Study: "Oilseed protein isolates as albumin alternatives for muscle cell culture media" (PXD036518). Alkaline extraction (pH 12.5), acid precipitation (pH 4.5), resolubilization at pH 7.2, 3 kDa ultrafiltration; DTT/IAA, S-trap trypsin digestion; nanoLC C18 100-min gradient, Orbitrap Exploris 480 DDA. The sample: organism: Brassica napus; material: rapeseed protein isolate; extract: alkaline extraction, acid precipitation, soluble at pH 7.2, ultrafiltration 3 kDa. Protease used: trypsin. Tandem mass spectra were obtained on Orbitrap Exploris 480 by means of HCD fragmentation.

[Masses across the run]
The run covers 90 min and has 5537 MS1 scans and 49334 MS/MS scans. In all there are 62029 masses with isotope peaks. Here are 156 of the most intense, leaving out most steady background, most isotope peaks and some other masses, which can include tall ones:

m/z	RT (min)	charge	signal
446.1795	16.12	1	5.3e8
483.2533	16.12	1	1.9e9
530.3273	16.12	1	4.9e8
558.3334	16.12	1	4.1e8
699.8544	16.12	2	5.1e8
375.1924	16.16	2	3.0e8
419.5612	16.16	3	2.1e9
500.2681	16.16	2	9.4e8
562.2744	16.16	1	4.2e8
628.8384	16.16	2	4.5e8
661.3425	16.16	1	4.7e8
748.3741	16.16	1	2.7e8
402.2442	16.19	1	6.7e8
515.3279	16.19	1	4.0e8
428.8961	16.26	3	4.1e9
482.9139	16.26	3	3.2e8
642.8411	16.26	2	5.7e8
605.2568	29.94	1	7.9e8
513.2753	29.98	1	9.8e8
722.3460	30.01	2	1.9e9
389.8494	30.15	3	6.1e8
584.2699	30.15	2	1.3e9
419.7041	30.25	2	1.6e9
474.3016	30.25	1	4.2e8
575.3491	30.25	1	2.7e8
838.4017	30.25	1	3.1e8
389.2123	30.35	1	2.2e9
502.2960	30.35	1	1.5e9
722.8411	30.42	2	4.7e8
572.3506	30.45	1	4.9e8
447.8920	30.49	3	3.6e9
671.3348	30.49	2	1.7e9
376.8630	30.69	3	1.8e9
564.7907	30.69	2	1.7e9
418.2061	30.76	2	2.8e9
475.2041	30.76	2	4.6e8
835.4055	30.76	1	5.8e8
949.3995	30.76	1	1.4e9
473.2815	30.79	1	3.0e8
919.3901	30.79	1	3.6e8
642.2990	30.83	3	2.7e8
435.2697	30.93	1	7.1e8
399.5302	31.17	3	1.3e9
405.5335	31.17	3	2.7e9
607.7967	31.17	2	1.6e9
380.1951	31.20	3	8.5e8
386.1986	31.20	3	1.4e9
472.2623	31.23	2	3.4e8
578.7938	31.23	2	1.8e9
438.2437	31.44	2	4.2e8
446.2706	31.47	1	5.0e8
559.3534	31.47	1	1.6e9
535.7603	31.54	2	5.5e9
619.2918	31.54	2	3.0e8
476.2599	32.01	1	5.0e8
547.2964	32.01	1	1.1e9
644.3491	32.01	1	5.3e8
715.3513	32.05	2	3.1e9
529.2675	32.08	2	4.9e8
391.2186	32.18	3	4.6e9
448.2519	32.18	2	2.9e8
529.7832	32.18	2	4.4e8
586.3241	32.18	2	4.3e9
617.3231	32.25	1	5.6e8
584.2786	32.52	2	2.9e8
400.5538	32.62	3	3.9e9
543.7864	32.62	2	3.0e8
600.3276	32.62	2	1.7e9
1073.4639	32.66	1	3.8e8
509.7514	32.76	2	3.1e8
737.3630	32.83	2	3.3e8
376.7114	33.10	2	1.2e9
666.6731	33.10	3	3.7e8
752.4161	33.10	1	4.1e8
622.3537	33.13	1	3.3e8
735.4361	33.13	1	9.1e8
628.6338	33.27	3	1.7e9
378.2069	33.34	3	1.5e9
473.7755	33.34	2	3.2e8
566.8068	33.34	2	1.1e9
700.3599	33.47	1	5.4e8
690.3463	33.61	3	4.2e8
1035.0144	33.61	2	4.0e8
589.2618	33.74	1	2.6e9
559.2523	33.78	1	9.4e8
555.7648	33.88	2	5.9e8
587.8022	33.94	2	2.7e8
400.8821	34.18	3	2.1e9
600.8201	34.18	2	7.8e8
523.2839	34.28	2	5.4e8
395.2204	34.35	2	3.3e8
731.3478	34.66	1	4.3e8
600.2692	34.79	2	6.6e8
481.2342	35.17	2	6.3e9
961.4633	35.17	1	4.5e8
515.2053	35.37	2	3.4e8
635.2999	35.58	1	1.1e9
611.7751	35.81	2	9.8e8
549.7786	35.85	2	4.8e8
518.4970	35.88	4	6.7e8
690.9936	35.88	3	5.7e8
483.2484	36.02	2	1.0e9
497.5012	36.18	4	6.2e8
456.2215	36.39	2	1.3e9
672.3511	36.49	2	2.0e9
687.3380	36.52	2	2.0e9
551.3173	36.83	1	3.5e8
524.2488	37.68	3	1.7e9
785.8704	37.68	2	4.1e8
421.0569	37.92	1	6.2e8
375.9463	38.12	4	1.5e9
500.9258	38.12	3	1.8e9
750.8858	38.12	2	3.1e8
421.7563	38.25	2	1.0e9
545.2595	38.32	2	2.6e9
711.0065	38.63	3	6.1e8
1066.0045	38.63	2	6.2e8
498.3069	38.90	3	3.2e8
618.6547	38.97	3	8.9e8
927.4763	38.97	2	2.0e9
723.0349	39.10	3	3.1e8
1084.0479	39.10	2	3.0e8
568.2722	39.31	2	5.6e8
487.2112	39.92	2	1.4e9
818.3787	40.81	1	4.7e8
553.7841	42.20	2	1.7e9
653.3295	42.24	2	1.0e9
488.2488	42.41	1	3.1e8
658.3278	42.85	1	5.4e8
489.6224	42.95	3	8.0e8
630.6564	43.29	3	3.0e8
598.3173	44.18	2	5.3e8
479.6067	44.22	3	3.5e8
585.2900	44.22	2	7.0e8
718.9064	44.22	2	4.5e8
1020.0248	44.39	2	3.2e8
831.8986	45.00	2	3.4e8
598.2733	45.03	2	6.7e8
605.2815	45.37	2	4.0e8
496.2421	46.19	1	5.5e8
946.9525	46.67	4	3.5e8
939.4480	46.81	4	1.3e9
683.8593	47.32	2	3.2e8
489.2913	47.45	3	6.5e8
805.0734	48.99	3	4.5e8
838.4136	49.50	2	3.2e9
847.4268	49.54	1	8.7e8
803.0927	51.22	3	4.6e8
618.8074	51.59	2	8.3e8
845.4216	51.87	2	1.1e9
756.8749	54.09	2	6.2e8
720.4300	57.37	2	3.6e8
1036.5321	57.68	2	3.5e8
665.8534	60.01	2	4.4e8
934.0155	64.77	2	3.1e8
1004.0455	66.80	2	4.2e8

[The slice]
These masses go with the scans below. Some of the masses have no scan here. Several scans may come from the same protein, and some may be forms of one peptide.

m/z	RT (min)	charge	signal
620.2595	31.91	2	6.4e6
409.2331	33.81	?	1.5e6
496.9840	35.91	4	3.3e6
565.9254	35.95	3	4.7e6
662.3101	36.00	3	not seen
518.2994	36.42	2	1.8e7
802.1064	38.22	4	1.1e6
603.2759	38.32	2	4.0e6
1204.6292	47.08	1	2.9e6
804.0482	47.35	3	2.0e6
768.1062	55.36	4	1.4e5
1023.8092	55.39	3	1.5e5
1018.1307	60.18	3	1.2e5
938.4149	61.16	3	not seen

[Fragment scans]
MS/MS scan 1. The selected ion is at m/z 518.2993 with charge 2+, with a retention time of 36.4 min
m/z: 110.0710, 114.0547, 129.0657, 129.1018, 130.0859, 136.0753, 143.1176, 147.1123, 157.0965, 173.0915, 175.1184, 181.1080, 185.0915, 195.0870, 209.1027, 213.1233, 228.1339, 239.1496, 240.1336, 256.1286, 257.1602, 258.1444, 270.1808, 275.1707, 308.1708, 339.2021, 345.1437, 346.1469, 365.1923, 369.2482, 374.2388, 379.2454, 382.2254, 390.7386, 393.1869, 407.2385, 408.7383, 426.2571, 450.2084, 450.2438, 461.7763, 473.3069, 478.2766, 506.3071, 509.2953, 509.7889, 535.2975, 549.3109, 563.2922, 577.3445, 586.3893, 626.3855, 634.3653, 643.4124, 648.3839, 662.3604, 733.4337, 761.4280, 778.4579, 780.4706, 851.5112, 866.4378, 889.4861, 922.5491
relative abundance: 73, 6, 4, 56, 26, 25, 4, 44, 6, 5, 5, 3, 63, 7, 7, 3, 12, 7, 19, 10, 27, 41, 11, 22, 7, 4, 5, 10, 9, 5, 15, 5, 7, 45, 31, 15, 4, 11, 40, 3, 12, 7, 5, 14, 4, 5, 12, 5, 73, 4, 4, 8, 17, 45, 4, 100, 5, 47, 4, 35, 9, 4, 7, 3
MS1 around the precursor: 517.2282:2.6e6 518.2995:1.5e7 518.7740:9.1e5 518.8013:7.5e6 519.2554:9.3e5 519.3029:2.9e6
Peak annotations: 147.11 y_1, 275.17 y_2, 374.24 y_3, 473.31 y_4, 586.39 y_5, 643.41 y_6, 780.47 y_7, 390.74 y_7^2, 851.51 y_8, 426.26 y_8^2, 922.55 y_9, 461.78 y_9^2, 114.05 b_1, 185.09 b_2, 256.13 b_3, 393.19 b_4, 450.21 b_5, 563.29 b_6, 662.36 b_7, 761.43 b_8, 889.49 b_9, 129.10 y_1-H2O, 130.09 y_1-NH3, 257.16 y_2-H2O, 258.14 y_2-NH3, 626.39 y_6-NH3, 382.23 y_7-NH3^2, 157.10 a_2, 228.13 a_3, 365.19 a_4, 535.30 a_6, 634.37 a_7, 733.43 a_8, 509.30 prec-H2O^2, 509.79 prec-NH3^2, 181.11 int. AH-CO, 195.09 int. HG, 209.10 int. AH, 270.18 int. GLV, 308.17 int. HGL, 369.25 int. GLVV, 407.24 int. HGLV, 110.07 immonium H
First choice: (ac)-AAAHGLVVQK
Chance of being right: 0.99

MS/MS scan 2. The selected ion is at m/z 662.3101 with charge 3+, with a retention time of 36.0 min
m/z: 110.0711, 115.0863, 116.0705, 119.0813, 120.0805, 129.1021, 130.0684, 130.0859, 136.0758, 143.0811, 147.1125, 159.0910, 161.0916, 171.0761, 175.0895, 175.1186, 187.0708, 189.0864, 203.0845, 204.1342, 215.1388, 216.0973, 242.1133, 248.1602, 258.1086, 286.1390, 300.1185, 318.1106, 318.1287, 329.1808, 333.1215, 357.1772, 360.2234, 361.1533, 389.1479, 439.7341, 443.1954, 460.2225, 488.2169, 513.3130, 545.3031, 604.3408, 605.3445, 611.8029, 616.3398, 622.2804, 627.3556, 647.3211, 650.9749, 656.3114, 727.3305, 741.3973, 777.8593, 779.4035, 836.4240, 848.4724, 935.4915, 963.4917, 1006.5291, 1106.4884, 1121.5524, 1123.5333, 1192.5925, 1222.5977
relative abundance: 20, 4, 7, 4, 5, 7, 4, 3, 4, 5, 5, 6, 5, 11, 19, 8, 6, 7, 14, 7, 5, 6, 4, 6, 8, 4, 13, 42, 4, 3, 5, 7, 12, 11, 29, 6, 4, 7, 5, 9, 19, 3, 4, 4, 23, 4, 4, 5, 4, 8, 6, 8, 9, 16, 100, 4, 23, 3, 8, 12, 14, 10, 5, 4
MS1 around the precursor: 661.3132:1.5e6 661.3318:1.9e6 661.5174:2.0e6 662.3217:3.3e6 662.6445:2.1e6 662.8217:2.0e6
Peak annotations: 147.11 y_1, 248.16 y_2, 848.47 y_8, 963.49 y_9, 1123.53 y_10, 1222.60 y_11, 611.80 y_11^2, 647.32 y_12^2, 727.33 y_13^2, 777.86 y_14^2, 189.09 b_2, 318.13 b_3, 129.10 y_1-H2O, 130.09 y_1-NH3, 116.07 y_2-NH3^2, 171.08 b_2-H2O, 300.12 b_3-H2O, 161.09 a_2, 656.31 prec-H2O^3, 333.12 int. TC(cam)A, 110.07 immonium H
First choice: STEITC(cam)AVC(cam)DGHLGHVTK
Chance of being right: 0.99

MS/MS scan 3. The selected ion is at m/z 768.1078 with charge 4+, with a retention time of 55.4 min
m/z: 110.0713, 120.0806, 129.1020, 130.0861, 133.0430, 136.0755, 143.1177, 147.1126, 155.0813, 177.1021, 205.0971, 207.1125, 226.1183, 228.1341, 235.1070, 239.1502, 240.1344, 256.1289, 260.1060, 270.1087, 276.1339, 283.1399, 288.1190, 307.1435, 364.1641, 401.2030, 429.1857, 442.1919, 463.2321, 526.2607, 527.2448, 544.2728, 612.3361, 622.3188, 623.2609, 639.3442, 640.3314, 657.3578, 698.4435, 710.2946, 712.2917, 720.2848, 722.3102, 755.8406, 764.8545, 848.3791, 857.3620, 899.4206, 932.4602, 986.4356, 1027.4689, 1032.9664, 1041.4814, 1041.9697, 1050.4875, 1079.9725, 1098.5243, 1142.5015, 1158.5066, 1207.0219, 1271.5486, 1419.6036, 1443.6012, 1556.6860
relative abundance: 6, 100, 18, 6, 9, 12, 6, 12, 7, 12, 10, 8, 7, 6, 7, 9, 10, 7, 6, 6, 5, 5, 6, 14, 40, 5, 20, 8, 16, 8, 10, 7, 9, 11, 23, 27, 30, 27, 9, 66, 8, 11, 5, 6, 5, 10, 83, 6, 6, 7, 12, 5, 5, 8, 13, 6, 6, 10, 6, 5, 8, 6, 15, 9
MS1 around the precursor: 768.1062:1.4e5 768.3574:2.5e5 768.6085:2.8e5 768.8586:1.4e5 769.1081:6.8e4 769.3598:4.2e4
Peak annotations: 147.11 y_1, 307.14 y_2, 364.16 y_3, 463.23 y_4, 623.26 y_5, 710.29 y_6, 857.36 y_7, 429.19 y_7^2, 1027.47 y_9, 1142.50 y_10, 1271.55 y_11, 986.44 y_16^2, 1158.51 y_20^2, 1207.02 y_21^2, 544.27 b_5, 657.36 b_6, 1050.49 b_19^2, 129.10 y_1-H2O, 130.09 y_1-NH3, 239.15 b_2-H2O, 240.13 b_2-NH3, 120.08 b_2-H2O^2, 526.26 b_5-H2O, 527.24 b_5-NH3, 639.34 b_6-H2O, 640.33 b_6-NH3, 1041.48 b_19-H2O^2, 1041.97 b_19-NH3^2, 155.08 int. PG, 207.11 int. FS-CO, 235.11 int. FS, 256.13 int. PGT, 260.11 int. C(cam)V, 270.11 int. GTE-H2O, 288.12 int. GTE, 401.20 int. GTEI, 442.19 int. PGTGE, 133.04 immonium C(cam), 136.08 immonium Y
First choice: QKGTEIPGTGEYDKFFEDGIFSC(cam)VGC(cam)K
Chance of being right: 0.99

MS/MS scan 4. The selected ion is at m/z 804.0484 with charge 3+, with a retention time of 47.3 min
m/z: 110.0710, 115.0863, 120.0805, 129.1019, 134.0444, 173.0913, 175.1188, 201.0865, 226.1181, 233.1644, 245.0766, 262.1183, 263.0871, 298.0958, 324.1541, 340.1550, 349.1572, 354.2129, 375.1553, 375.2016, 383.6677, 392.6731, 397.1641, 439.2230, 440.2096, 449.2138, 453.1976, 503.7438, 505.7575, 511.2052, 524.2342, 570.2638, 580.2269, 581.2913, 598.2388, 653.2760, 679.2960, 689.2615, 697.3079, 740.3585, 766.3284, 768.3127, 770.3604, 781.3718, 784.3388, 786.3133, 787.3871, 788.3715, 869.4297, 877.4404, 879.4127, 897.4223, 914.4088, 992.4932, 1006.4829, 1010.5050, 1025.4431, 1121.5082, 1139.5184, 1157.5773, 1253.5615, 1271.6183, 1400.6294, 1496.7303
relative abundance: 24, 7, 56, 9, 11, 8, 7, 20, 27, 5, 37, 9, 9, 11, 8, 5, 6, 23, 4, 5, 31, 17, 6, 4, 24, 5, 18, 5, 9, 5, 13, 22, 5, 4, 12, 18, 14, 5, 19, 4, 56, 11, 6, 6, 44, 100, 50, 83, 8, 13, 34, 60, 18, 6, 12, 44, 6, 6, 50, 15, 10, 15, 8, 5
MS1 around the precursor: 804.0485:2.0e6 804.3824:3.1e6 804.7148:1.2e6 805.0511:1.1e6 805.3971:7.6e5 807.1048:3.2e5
Peak annotations: 134.04 y_1, 263.09 y_2, 689.26 y_6, 786.31 y_7, 914.41 y_8, 1139.52 y_10, 570.26 y_10^2, 1253.56 y_11, 1400.63 y_12, 298.10 b_2, 397.16 b_3, 511.21 b_4, 598.24 b_5, 697.31 b_6, 349.16 b_6^2, 784.34 b_7, 392.67 b_7^2, 897.42 b_8, 449.21 b_8^2, 1010.51 b_9, 505.76 b_9^2, 1157.58 b_10, 1271.62 b_11, 1496.73 b_13, 245.08 y_2-H2O, 1025.44 y_9-NH3, 1121.51 y_10-H2O, 580.23 b_5-H2O, 679.30 b_6-H2O, 340.16 b_6-H2O^2, 766.33 b_7-H2O, 383.67 b_7-H2O^2, 879.41 b_8-H2O, 440.21 b_8-H2O^2, 992.49 b_9-H2O, 740.36 b_13-NH3^2, 869.43 a_8, 173.09 int. EA-CO, 201.09 int. EA, 226.12 int. PQ, 262.12 int. FN, 324.15 int. PPE, 354.21 int. PQK, 375.20 int. IFN, 453.20 int. PPEE, 524.23 int. PPEEA, 653.28 int. PPEEAE, 110.07 immonium H, 120.08 immonium F
First choice: HC(cam)VNSVSIIFNPQKPPEEAED
Chance of being right: 0.99

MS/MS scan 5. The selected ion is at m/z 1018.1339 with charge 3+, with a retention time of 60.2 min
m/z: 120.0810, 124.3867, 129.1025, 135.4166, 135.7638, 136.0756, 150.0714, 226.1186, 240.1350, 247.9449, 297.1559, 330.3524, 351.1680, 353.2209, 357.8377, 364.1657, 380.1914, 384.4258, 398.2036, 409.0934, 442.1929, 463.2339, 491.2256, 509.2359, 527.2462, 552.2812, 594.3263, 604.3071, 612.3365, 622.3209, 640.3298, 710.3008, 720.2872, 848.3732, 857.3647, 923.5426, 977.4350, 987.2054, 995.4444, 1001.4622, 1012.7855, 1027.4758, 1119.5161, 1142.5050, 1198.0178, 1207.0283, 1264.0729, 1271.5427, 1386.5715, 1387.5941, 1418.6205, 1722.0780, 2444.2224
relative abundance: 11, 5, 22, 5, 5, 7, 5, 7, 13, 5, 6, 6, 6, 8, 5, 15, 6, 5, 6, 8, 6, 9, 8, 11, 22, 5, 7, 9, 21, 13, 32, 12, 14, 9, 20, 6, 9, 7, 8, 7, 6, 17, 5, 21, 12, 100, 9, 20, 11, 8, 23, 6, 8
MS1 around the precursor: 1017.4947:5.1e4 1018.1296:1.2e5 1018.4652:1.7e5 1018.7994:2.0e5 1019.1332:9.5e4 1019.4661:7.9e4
Against scan 3, this peptide measures about 17.02 Da lighter. Recurring here: that scan's y_3, y_4, y_6, y_7, y_9, y_10, y_11 and y_21^2. Moved by the same mass: that scan's b_5 to 527.25, b_6 to 640.33.
Peak annotations: 364.17 y_3, 463.23 y_4, 710.30 y_6, 857.36 y_7, 1027.48 y_9, 1142.51 y_10, 1271.54 y_11, 1418.62 y_12, 1207.03 y_21^2, 240.14 b_2, 297.16 b_3, 398.20 b_4, 527.25 b_5, 640.33 b_6, 129.10 y_1-H2O, 977.44 y_16-H2O^2, 1198.02 y_21-H2O^2, 380.19 b_4-H2O, 509.24 b_5-H2O, 622.32 b_6-H2O, 612.34 a_6, 442.19 int. PGTGE, 552.28 int. KFFE, 120.08 immonium F, 136.08 immonium Y
First choice: (pyro)-QKGTEIPGTGEYDKFFEDGIFSC(cam)VGC(cam)K
Chance of being right: 0.90

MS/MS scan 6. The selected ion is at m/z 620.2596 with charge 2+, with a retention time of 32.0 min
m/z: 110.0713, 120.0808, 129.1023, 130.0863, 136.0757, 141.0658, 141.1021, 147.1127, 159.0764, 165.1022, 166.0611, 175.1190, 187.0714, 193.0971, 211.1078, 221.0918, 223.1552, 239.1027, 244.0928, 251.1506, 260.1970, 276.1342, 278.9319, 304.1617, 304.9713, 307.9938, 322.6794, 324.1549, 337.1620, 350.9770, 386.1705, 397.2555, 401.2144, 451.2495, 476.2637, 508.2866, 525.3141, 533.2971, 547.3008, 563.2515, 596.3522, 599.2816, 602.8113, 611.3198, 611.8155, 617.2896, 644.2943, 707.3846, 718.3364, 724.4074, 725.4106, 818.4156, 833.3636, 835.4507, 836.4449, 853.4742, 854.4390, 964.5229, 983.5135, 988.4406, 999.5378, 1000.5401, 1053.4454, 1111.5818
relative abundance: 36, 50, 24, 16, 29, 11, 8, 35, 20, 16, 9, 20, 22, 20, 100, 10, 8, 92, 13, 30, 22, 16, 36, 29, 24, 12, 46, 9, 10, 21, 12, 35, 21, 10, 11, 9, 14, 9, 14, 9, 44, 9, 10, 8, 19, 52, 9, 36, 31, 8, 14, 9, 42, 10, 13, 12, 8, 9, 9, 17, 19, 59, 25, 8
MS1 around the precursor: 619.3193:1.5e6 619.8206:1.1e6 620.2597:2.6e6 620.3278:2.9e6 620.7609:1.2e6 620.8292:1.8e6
Peak annotations: 175.12 y_1, 304.16 y_2, 617.29 y_5, 718.34 y_6, 833.36 y_7, 1053.45 y_9, 187.07 b_2, 244.09 b_3, 599.28 y_5-H2O, 159.08 a_2, 136.08 immonium Y
First choice: GEGYDTPTDER
Chance of being right: 0.99

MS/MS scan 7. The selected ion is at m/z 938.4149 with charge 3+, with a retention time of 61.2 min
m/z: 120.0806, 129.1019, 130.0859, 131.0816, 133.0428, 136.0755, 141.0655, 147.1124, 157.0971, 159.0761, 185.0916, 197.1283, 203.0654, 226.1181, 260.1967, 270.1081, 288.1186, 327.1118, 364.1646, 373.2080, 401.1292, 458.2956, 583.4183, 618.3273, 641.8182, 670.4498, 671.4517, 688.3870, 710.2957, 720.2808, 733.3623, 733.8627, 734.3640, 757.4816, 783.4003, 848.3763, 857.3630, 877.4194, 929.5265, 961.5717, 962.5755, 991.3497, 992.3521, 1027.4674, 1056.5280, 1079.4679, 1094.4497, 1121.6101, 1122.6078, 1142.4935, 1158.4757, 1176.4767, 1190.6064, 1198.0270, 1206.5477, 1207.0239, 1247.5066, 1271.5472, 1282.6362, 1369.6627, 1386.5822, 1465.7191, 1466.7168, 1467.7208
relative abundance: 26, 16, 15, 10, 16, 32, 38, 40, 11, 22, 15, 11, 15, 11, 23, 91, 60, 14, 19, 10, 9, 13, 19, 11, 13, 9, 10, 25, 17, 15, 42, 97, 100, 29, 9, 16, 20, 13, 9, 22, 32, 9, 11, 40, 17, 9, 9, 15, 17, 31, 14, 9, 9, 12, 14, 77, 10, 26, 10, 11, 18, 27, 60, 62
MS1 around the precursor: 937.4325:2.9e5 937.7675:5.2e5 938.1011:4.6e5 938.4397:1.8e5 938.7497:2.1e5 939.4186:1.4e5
Against scan 3, this peptide measures about 256.18 Da lighter. The peaks in common include scan 3's y_1, y_3, y_6, y_7, y_9, y_10, y_11 and y_21^2.
Peak annotations: 147.11 y_1, 364.16 y_3, 710.30 y_6, 857.36 y_7, 1027.47 y_9, 1142.49 y_10, 1271.55 y_11, 1079.47 y_18^2, 1207.02 y_21^2, 159.08 b_2, 288.12 b_3, 129.10 y_1-H2O, 130.09 y_1-NH3, 1198.03 y_21-H2O^2, 141.07 b_2-H2O, 270.11 b_3-H2O, 131.08 a_2, 120.08 immonium F, 133.04 immonium C(cam), 136.08 immonium Y
First choice: GTEIPGTGEYDKFFEDGIFSC(cam)VGC(cam)K
Chance of being right: 0.90
Further peaks fit a co-eluting peptide: SDESVENDDLAAVPSC(cam)C(cam)GFSSPLLIK [z=3] - 203.07 b_2, 260.20 y_2, 583.42 y_5, 670.45 y_6, 757.48 y_7, 961.57 y_9, 991.35 b_9, 1465.72 y_13

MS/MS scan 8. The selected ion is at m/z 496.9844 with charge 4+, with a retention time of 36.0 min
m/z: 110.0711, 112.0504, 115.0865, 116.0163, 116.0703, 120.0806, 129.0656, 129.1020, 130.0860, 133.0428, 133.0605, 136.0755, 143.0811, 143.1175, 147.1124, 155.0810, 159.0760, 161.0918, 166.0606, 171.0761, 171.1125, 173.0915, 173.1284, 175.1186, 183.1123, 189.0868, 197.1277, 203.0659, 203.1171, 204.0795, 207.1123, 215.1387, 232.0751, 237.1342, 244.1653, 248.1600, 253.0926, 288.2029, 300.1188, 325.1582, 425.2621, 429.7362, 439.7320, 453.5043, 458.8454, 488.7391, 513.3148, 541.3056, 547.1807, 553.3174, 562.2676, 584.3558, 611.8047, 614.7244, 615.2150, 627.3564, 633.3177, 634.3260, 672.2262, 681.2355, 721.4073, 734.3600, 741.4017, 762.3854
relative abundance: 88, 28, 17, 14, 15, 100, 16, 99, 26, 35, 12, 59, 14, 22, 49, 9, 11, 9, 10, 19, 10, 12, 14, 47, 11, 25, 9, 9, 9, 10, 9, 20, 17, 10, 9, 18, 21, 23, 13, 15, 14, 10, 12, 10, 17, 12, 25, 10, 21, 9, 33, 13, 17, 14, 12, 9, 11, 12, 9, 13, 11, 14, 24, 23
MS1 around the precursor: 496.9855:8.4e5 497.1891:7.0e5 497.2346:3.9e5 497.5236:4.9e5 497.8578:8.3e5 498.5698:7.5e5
The same neutral mass as scan 2, in a different charge state and at about the same time. The peaks in common include scan 2's b_2, y_1, y_2 and y_11^2.
Peak annotations: 147.11 y_1, 248.16 y_2, 541.31 y_5, 562.27 y_10^2, 611.80 y_11^2, 189.09 b_2, 129.10 y_1-H2O, 130.09 y_1-NH3, 116.07 y_2-NH3^2, 171.08 b_2-H2O, 300.12 b_3-H2O, 161.09 a_2, 110.07 immonium H, 133.04 immonium C(cam)
First choice: STEITC(cam)AVC(cam)DGHLGHVTK
Chance of being right: 0.90

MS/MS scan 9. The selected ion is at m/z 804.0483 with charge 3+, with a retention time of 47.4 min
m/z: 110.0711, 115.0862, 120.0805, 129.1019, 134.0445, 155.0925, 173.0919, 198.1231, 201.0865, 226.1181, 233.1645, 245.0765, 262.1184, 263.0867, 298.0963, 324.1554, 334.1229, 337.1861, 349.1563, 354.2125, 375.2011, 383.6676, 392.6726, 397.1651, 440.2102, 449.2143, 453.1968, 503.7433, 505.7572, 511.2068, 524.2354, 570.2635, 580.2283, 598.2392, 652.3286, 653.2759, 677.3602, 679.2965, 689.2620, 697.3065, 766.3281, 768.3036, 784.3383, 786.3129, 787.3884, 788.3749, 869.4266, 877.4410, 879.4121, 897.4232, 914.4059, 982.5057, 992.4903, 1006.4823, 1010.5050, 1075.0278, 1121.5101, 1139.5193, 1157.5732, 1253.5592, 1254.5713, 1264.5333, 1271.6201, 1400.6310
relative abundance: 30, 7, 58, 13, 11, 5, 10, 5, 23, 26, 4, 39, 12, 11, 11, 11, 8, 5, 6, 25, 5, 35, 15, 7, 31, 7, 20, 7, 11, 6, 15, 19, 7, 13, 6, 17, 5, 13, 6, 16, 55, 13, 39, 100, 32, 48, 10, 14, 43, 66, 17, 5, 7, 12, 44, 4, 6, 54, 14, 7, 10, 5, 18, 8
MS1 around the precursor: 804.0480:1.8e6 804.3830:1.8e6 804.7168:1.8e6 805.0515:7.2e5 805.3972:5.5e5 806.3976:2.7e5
Same precursor as scan 4 and at about the same time. Recurring here: that scan's y_2, y_6, y_7, y_8, y_10, y_10^2, y_11 and y_12.
Peak annotations: 134.04 y_1, 263.09 y_2, 334.12 y_3, 689.26 y_6, 786.31 y_7, 914.41 y_8, 1139.52 y_10, 570.26 y_10^2, 1253.56 y_11, 1400.63 y_12, 298.10 b_2, 397.17 b_3, 511.21 b_4, 598.24 b_5, 697.31 b_6, 349.16 b_6^2, 784.34 b_7, 392.67 b_7^2, 897.42 b_8, 449.21 b_8^2, 1010.51 b_9, 505.76 b_9^2, 1157.57 b_10, 1271.62 b_11, 245.08 y_2-H2O, 768.30 y_7-H2O, 1121.51 y_10-H2O, 580.23 b_5-H2O, 679.30 b_6-H2O, 766.33 b_7-H2O, 383.67 b_7-H2O^2, 879.41 b_8-H2O, 440.21 b_8-H2O^2, 992.49 b_9-H2O, 869.43 a_8, 982.51 a_9, 173.09 int. EA-CO, 198.12 int. PQ-CO, 201.09 int. EA, 226.12 int. PQ, 262.12 int. FN, 324.16 int. PPE, 354.21 int. PQK, 375.20 int. IFN, 453.20 int. PPEE, 524.24 int. PPEEA, 653.28 int. PPEEAE, 677.36 int. PQKPPE, 110.07 immonium H, 120.08 immonium F, 1254.57 y_11+i
First choice: HC(cam)VNSVSIIFNPQKPPEEAED
Chance of being right: 0.99

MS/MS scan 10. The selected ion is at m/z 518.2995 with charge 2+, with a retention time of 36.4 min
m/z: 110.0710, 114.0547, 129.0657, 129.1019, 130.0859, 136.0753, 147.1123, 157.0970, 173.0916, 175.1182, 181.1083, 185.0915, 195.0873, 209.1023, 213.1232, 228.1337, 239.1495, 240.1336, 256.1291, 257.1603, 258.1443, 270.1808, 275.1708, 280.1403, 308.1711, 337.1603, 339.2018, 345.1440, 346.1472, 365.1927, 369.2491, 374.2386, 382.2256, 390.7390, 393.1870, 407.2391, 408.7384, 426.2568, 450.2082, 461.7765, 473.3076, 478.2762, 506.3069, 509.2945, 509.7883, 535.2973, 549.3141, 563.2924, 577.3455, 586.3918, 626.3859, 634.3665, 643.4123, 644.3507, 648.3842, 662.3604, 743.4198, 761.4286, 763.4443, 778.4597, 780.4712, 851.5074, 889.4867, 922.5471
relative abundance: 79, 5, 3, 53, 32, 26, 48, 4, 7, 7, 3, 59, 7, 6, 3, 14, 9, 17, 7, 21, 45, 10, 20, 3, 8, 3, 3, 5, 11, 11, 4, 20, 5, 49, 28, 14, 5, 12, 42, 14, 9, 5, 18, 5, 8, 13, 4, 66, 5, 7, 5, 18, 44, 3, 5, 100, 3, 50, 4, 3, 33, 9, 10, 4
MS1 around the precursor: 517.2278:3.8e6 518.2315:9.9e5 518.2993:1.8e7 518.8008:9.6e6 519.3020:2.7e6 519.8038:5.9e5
Same precursor as scan 1 and at about the same time. Shared peaks include that scan's y_5, y_6, y_7, y_7^2, y_8, y_8^2, y_9 and y_9^2.
Peak annotations: 147.11 y_1, 275.17 y_2, 374.24 y_3, 473.31 y_4, 586.39 y_5, 643.41 y_6, 780.47 y_7, 390.74 y_7^2, 851.51 y_8, 426.26 y_8^2, 922.55 y_9, 461.78 y_9^2, 114.05 b_1, 185.09 b_2, 256.13 b_3, 393.19 b_4, 450.21 b_5, 563.29 b_6, 662.36 b_7, 761.43 b_8, 889.49 b_9, 129.10 y_1-H2O, 130.09 y_1-NH3, 257.16 y_2-H2O, 258.14 y_2-NH3, 626.39 y_6-NH3, 763.44 y_7-NH3, 382.23 y_7-NH3^2, 644.35 b_7-H2O, 743.42 b_8-H2O, 157.10 a_2, 228.13 a_3, 365.19 a_4, 535.30 a_6, 634.37 a_7, 509.29 prec-H2O^2, 509.79 prec-NH3^2, 181.11 int. AH-CO, 195.09 int. HG, 209.10 int. AH, 270.18 int. GLV, 280.14 int. AAH, 308.17 int. HGL, 337.16 int. AAHG, 369.25 int. GLVV, 407.24 int. HGLV, 110.07 immonium H
First choice: (ac)-AAAHGLVVQK
Chance of being right: 0.99

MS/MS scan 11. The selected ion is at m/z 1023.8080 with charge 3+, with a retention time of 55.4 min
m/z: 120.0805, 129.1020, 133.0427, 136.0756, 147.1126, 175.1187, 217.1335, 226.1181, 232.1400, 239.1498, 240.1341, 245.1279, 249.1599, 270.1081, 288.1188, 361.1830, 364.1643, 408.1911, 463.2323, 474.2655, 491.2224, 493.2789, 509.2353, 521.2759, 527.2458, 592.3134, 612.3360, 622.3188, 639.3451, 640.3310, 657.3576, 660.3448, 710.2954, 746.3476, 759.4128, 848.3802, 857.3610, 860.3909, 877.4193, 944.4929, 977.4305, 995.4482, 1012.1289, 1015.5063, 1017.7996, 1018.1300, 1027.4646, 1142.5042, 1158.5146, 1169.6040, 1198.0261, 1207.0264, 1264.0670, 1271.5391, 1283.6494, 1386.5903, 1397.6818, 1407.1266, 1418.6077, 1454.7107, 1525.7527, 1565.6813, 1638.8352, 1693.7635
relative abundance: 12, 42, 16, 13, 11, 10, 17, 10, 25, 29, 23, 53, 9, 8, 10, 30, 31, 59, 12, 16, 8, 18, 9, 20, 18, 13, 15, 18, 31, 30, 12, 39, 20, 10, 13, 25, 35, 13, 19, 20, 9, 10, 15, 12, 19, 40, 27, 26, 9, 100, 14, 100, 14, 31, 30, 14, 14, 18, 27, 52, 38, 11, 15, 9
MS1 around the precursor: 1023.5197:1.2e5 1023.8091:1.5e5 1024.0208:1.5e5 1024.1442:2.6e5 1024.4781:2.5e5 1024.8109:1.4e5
Same neutral mass as scan 3, at another charge and at about the same time. The peaks in common include that scan's y_3, y_4, y_6, y_7, y_9, y_10, y_11 and y_21^2.
Peak annotations: 147.11 y_1, 364.16 y_3, 463.23 y_4, 710.30 y_6, 857.36 y_7, 1027.46 y_9, 1142.50 y_10, 1271.54 y_11, 1418.61 y_12, 1565.68 y_13, 1693.76 y_14, 1207.03 y_21^2, 1407.13 y_25^2, 657.36 b_6, 129.10 y_1-H2O, 977.43 y_16-H2O^2, 1198.03 y_21-H2O^2, 239.15 b_2-H2O, 240.13 b_2-NH3, 120.08 b_2-H2O^2, 527.25 b_5-NH3, 639.35 b_6-H2O, 640.33 b_6-NH3, 1017.80 prec-H2O^3, 1018.13 prec-NH3^3, 270.11 int. GTE-H2O, 288.12 int. GTE, 133.04 immonium C(cam), 136.08 immonium Y
First choice: QKGTEIPGTGEYDKFFEDGIFSC(cam)VGC(cam)K
Chance of being right: 0.99

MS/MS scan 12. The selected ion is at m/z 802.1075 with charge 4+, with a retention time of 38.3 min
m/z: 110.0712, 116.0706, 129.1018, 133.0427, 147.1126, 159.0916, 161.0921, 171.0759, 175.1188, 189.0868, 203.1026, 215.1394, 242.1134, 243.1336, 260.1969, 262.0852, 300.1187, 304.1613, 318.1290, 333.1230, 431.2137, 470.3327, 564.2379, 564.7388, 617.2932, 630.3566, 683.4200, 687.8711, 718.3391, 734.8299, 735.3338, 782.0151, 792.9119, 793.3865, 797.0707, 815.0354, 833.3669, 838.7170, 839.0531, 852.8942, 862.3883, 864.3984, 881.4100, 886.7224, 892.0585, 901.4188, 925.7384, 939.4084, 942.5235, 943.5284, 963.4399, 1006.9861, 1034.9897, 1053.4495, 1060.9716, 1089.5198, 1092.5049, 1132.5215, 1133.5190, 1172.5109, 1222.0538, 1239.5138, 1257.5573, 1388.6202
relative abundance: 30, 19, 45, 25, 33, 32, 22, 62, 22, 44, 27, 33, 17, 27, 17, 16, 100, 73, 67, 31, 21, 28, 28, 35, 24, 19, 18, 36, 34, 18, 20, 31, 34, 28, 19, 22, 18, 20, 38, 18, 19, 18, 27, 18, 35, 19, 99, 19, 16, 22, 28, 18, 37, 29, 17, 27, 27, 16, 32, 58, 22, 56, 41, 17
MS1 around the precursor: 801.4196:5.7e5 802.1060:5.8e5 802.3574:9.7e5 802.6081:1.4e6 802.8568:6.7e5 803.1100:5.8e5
Relative to scan 8, this peptide measures about 1220.49 Da heavier. Recurring here: scan 8's b_2. Shifted by that mass, divided by the ion's charge: that scan's y_10^2 to 1172.51 (y_21^2 here), y_11^2 to 1222.05 (y_22^2 here).
Peak annotations: 175.12 y_1, 304.16 y_2, 617.29 y_5, 718.34 y_6, 833.37 y_7, 1053.45 y_9, 1239.51 y_11, 734.83 y_13^2, 852.89 y_15^2, 881.41 y_16^2, 1034.99 y_19^2, 1092.50 y_20^2, 1172.51 y_21^2, 782.02 y_21^3, 1222.05 y_22^2, 815.04 y_22^3, 1257.56 y_23^2, 838.72 y_23^3, 892.06 y_24^3, 925.74 y_25^3, 963.44 y_26^3, 189.09 b_2, 318.13 b_3, 431.21 b_4, 862.39 b_8, 171.08 b_2-H2O, 300.12 b_3-H2O, 161.09 a_2, 215.14 int. IT, 243.13 int. EI, 262.09 int. TC(cam), 333.12 int. TC(cam)A, 110.07 immonium H, 133.04 immonium C(cam), 735.33 y_13^2+i, 839.05 y_23^3+i
First choice: STEITC(cam)AVC(cam)DGHLGHVTKGEGYDTPTDER
Chance of being right: 0.99

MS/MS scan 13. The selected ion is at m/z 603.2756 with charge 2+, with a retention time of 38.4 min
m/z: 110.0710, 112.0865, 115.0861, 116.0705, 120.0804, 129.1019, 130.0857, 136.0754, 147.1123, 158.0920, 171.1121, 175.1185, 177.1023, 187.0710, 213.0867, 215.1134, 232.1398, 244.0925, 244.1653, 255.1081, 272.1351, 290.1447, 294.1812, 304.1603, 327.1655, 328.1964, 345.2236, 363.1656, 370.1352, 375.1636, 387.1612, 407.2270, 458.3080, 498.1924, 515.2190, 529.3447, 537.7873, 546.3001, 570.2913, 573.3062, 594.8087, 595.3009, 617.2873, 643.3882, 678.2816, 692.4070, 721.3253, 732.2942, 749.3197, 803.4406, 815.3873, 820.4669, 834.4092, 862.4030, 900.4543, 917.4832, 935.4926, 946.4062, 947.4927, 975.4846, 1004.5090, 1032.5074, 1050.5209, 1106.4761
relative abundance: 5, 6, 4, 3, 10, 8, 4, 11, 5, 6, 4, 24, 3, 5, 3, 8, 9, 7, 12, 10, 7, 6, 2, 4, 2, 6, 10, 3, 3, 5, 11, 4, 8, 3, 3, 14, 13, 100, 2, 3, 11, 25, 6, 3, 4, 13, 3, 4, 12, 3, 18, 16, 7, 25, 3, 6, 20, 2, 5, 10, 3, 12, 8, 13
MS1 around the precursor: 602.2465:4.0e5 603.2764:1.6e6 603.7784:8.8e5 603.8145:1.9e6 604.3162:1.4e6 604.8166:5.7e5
Peak annotations: 175.12 y_1, 304.16 y_2, 617.29 y_5, 815.39 y_7, 187.07 b_2, 244.09 b_3, 158.09 y_1-NH3, 112.09 immonium R-NH3, 120.08 immonium F
First choice: GEGFPTPTDER
Chance of being right: 0.85
Further peaks fit a co-eluting peptide: DRDQYAIIGR [z=2] - 232.14 y_2, 272.14 b_2, 345.22 y_3, 387.16 b_3, 458.31 y_4, 515.22 b_4, 529.34 y_5, 678.28 b_5, 692.41 y_6, 749.32 b_6, 820.47 y_7, 862.40 b_7, 935.49 y_8, 975.48 b_8, 1032.51 b_9

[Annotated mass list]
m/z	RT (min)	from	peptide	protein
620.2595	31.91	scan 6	GEGYDTPTDER	Peptide-methionine (R)-S-oxide reductase (A0A816VJY6)
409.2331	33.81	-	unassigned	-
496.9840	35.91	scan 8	STEITC(cam)AVC(cam)DGHLGHVTK	Peptide-methionine (R)-S-oxide reductase (A0A816VJY6)
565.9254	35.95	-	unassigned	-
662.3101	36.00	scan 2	STEITC(cam)AVC(cam)DGHLGHVTK	Peptide-methionine (R)-S-oxide reductase (A0A816VJY6)
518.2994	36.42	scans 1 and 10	(ac)-AAAHGLVVQK	Peptide-methionine (R)-S-oxide reductase (A0A816VJY6)
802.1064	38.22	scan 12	STEITC(cam)AVC(cam)DGHLGHVTKGEGYDTPTDER	Peptide-methionine (R)-S-oxide reductase (A0A816VJY6)
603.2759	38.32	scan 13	GEGFPTPTDER	a variant or close relative of Peptide-methionine (R)-S-oxide reductase (A0A816VJY6)
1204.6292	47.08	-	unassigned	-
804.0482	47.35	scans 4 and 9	HC(cam)VNSVSIIFNPQKPPEEAED	Peptide-methionine (R)-S-oxide reductase (A0A816VJY6)
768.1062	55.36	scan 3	QKGTEIPGTGEYDKFFEDGIFSC(cam)VGC(cam)K	Peptide-methionine (R)-S-oxide reductase (A0A816VJY6)
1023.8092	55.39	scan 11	QKGTEIPGTGEYDKFFEDGIFSC(cam)VGC(cam)K	Peptide-methionine (R)-S-oxide reductase (A0A816VJY6)
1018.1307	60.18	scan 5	(pyro)-QKGTEIPGTGEYDKFFEDGIFSC(cam)VGC(cam)K	Peptide-methionine (R)-S-oxide reductase (A0A816VJY6)
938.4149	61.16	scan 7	GTEIPGTGEYDKFFEDGIFSC(cam)VGC(cam)K	Peptide-methionine (R)-S-oxide reductase (A0A816VJY6)

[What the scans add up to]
- Scans 1, 2, 3, 4, 5, 6, 7, 8, 9, 10, 11, 12 and 13: 8 peptides of Peptide-methionine (R)-S-oxide reductase (DARMORV10_A03P30210.1, A0A816VJY6) or of its close relatives.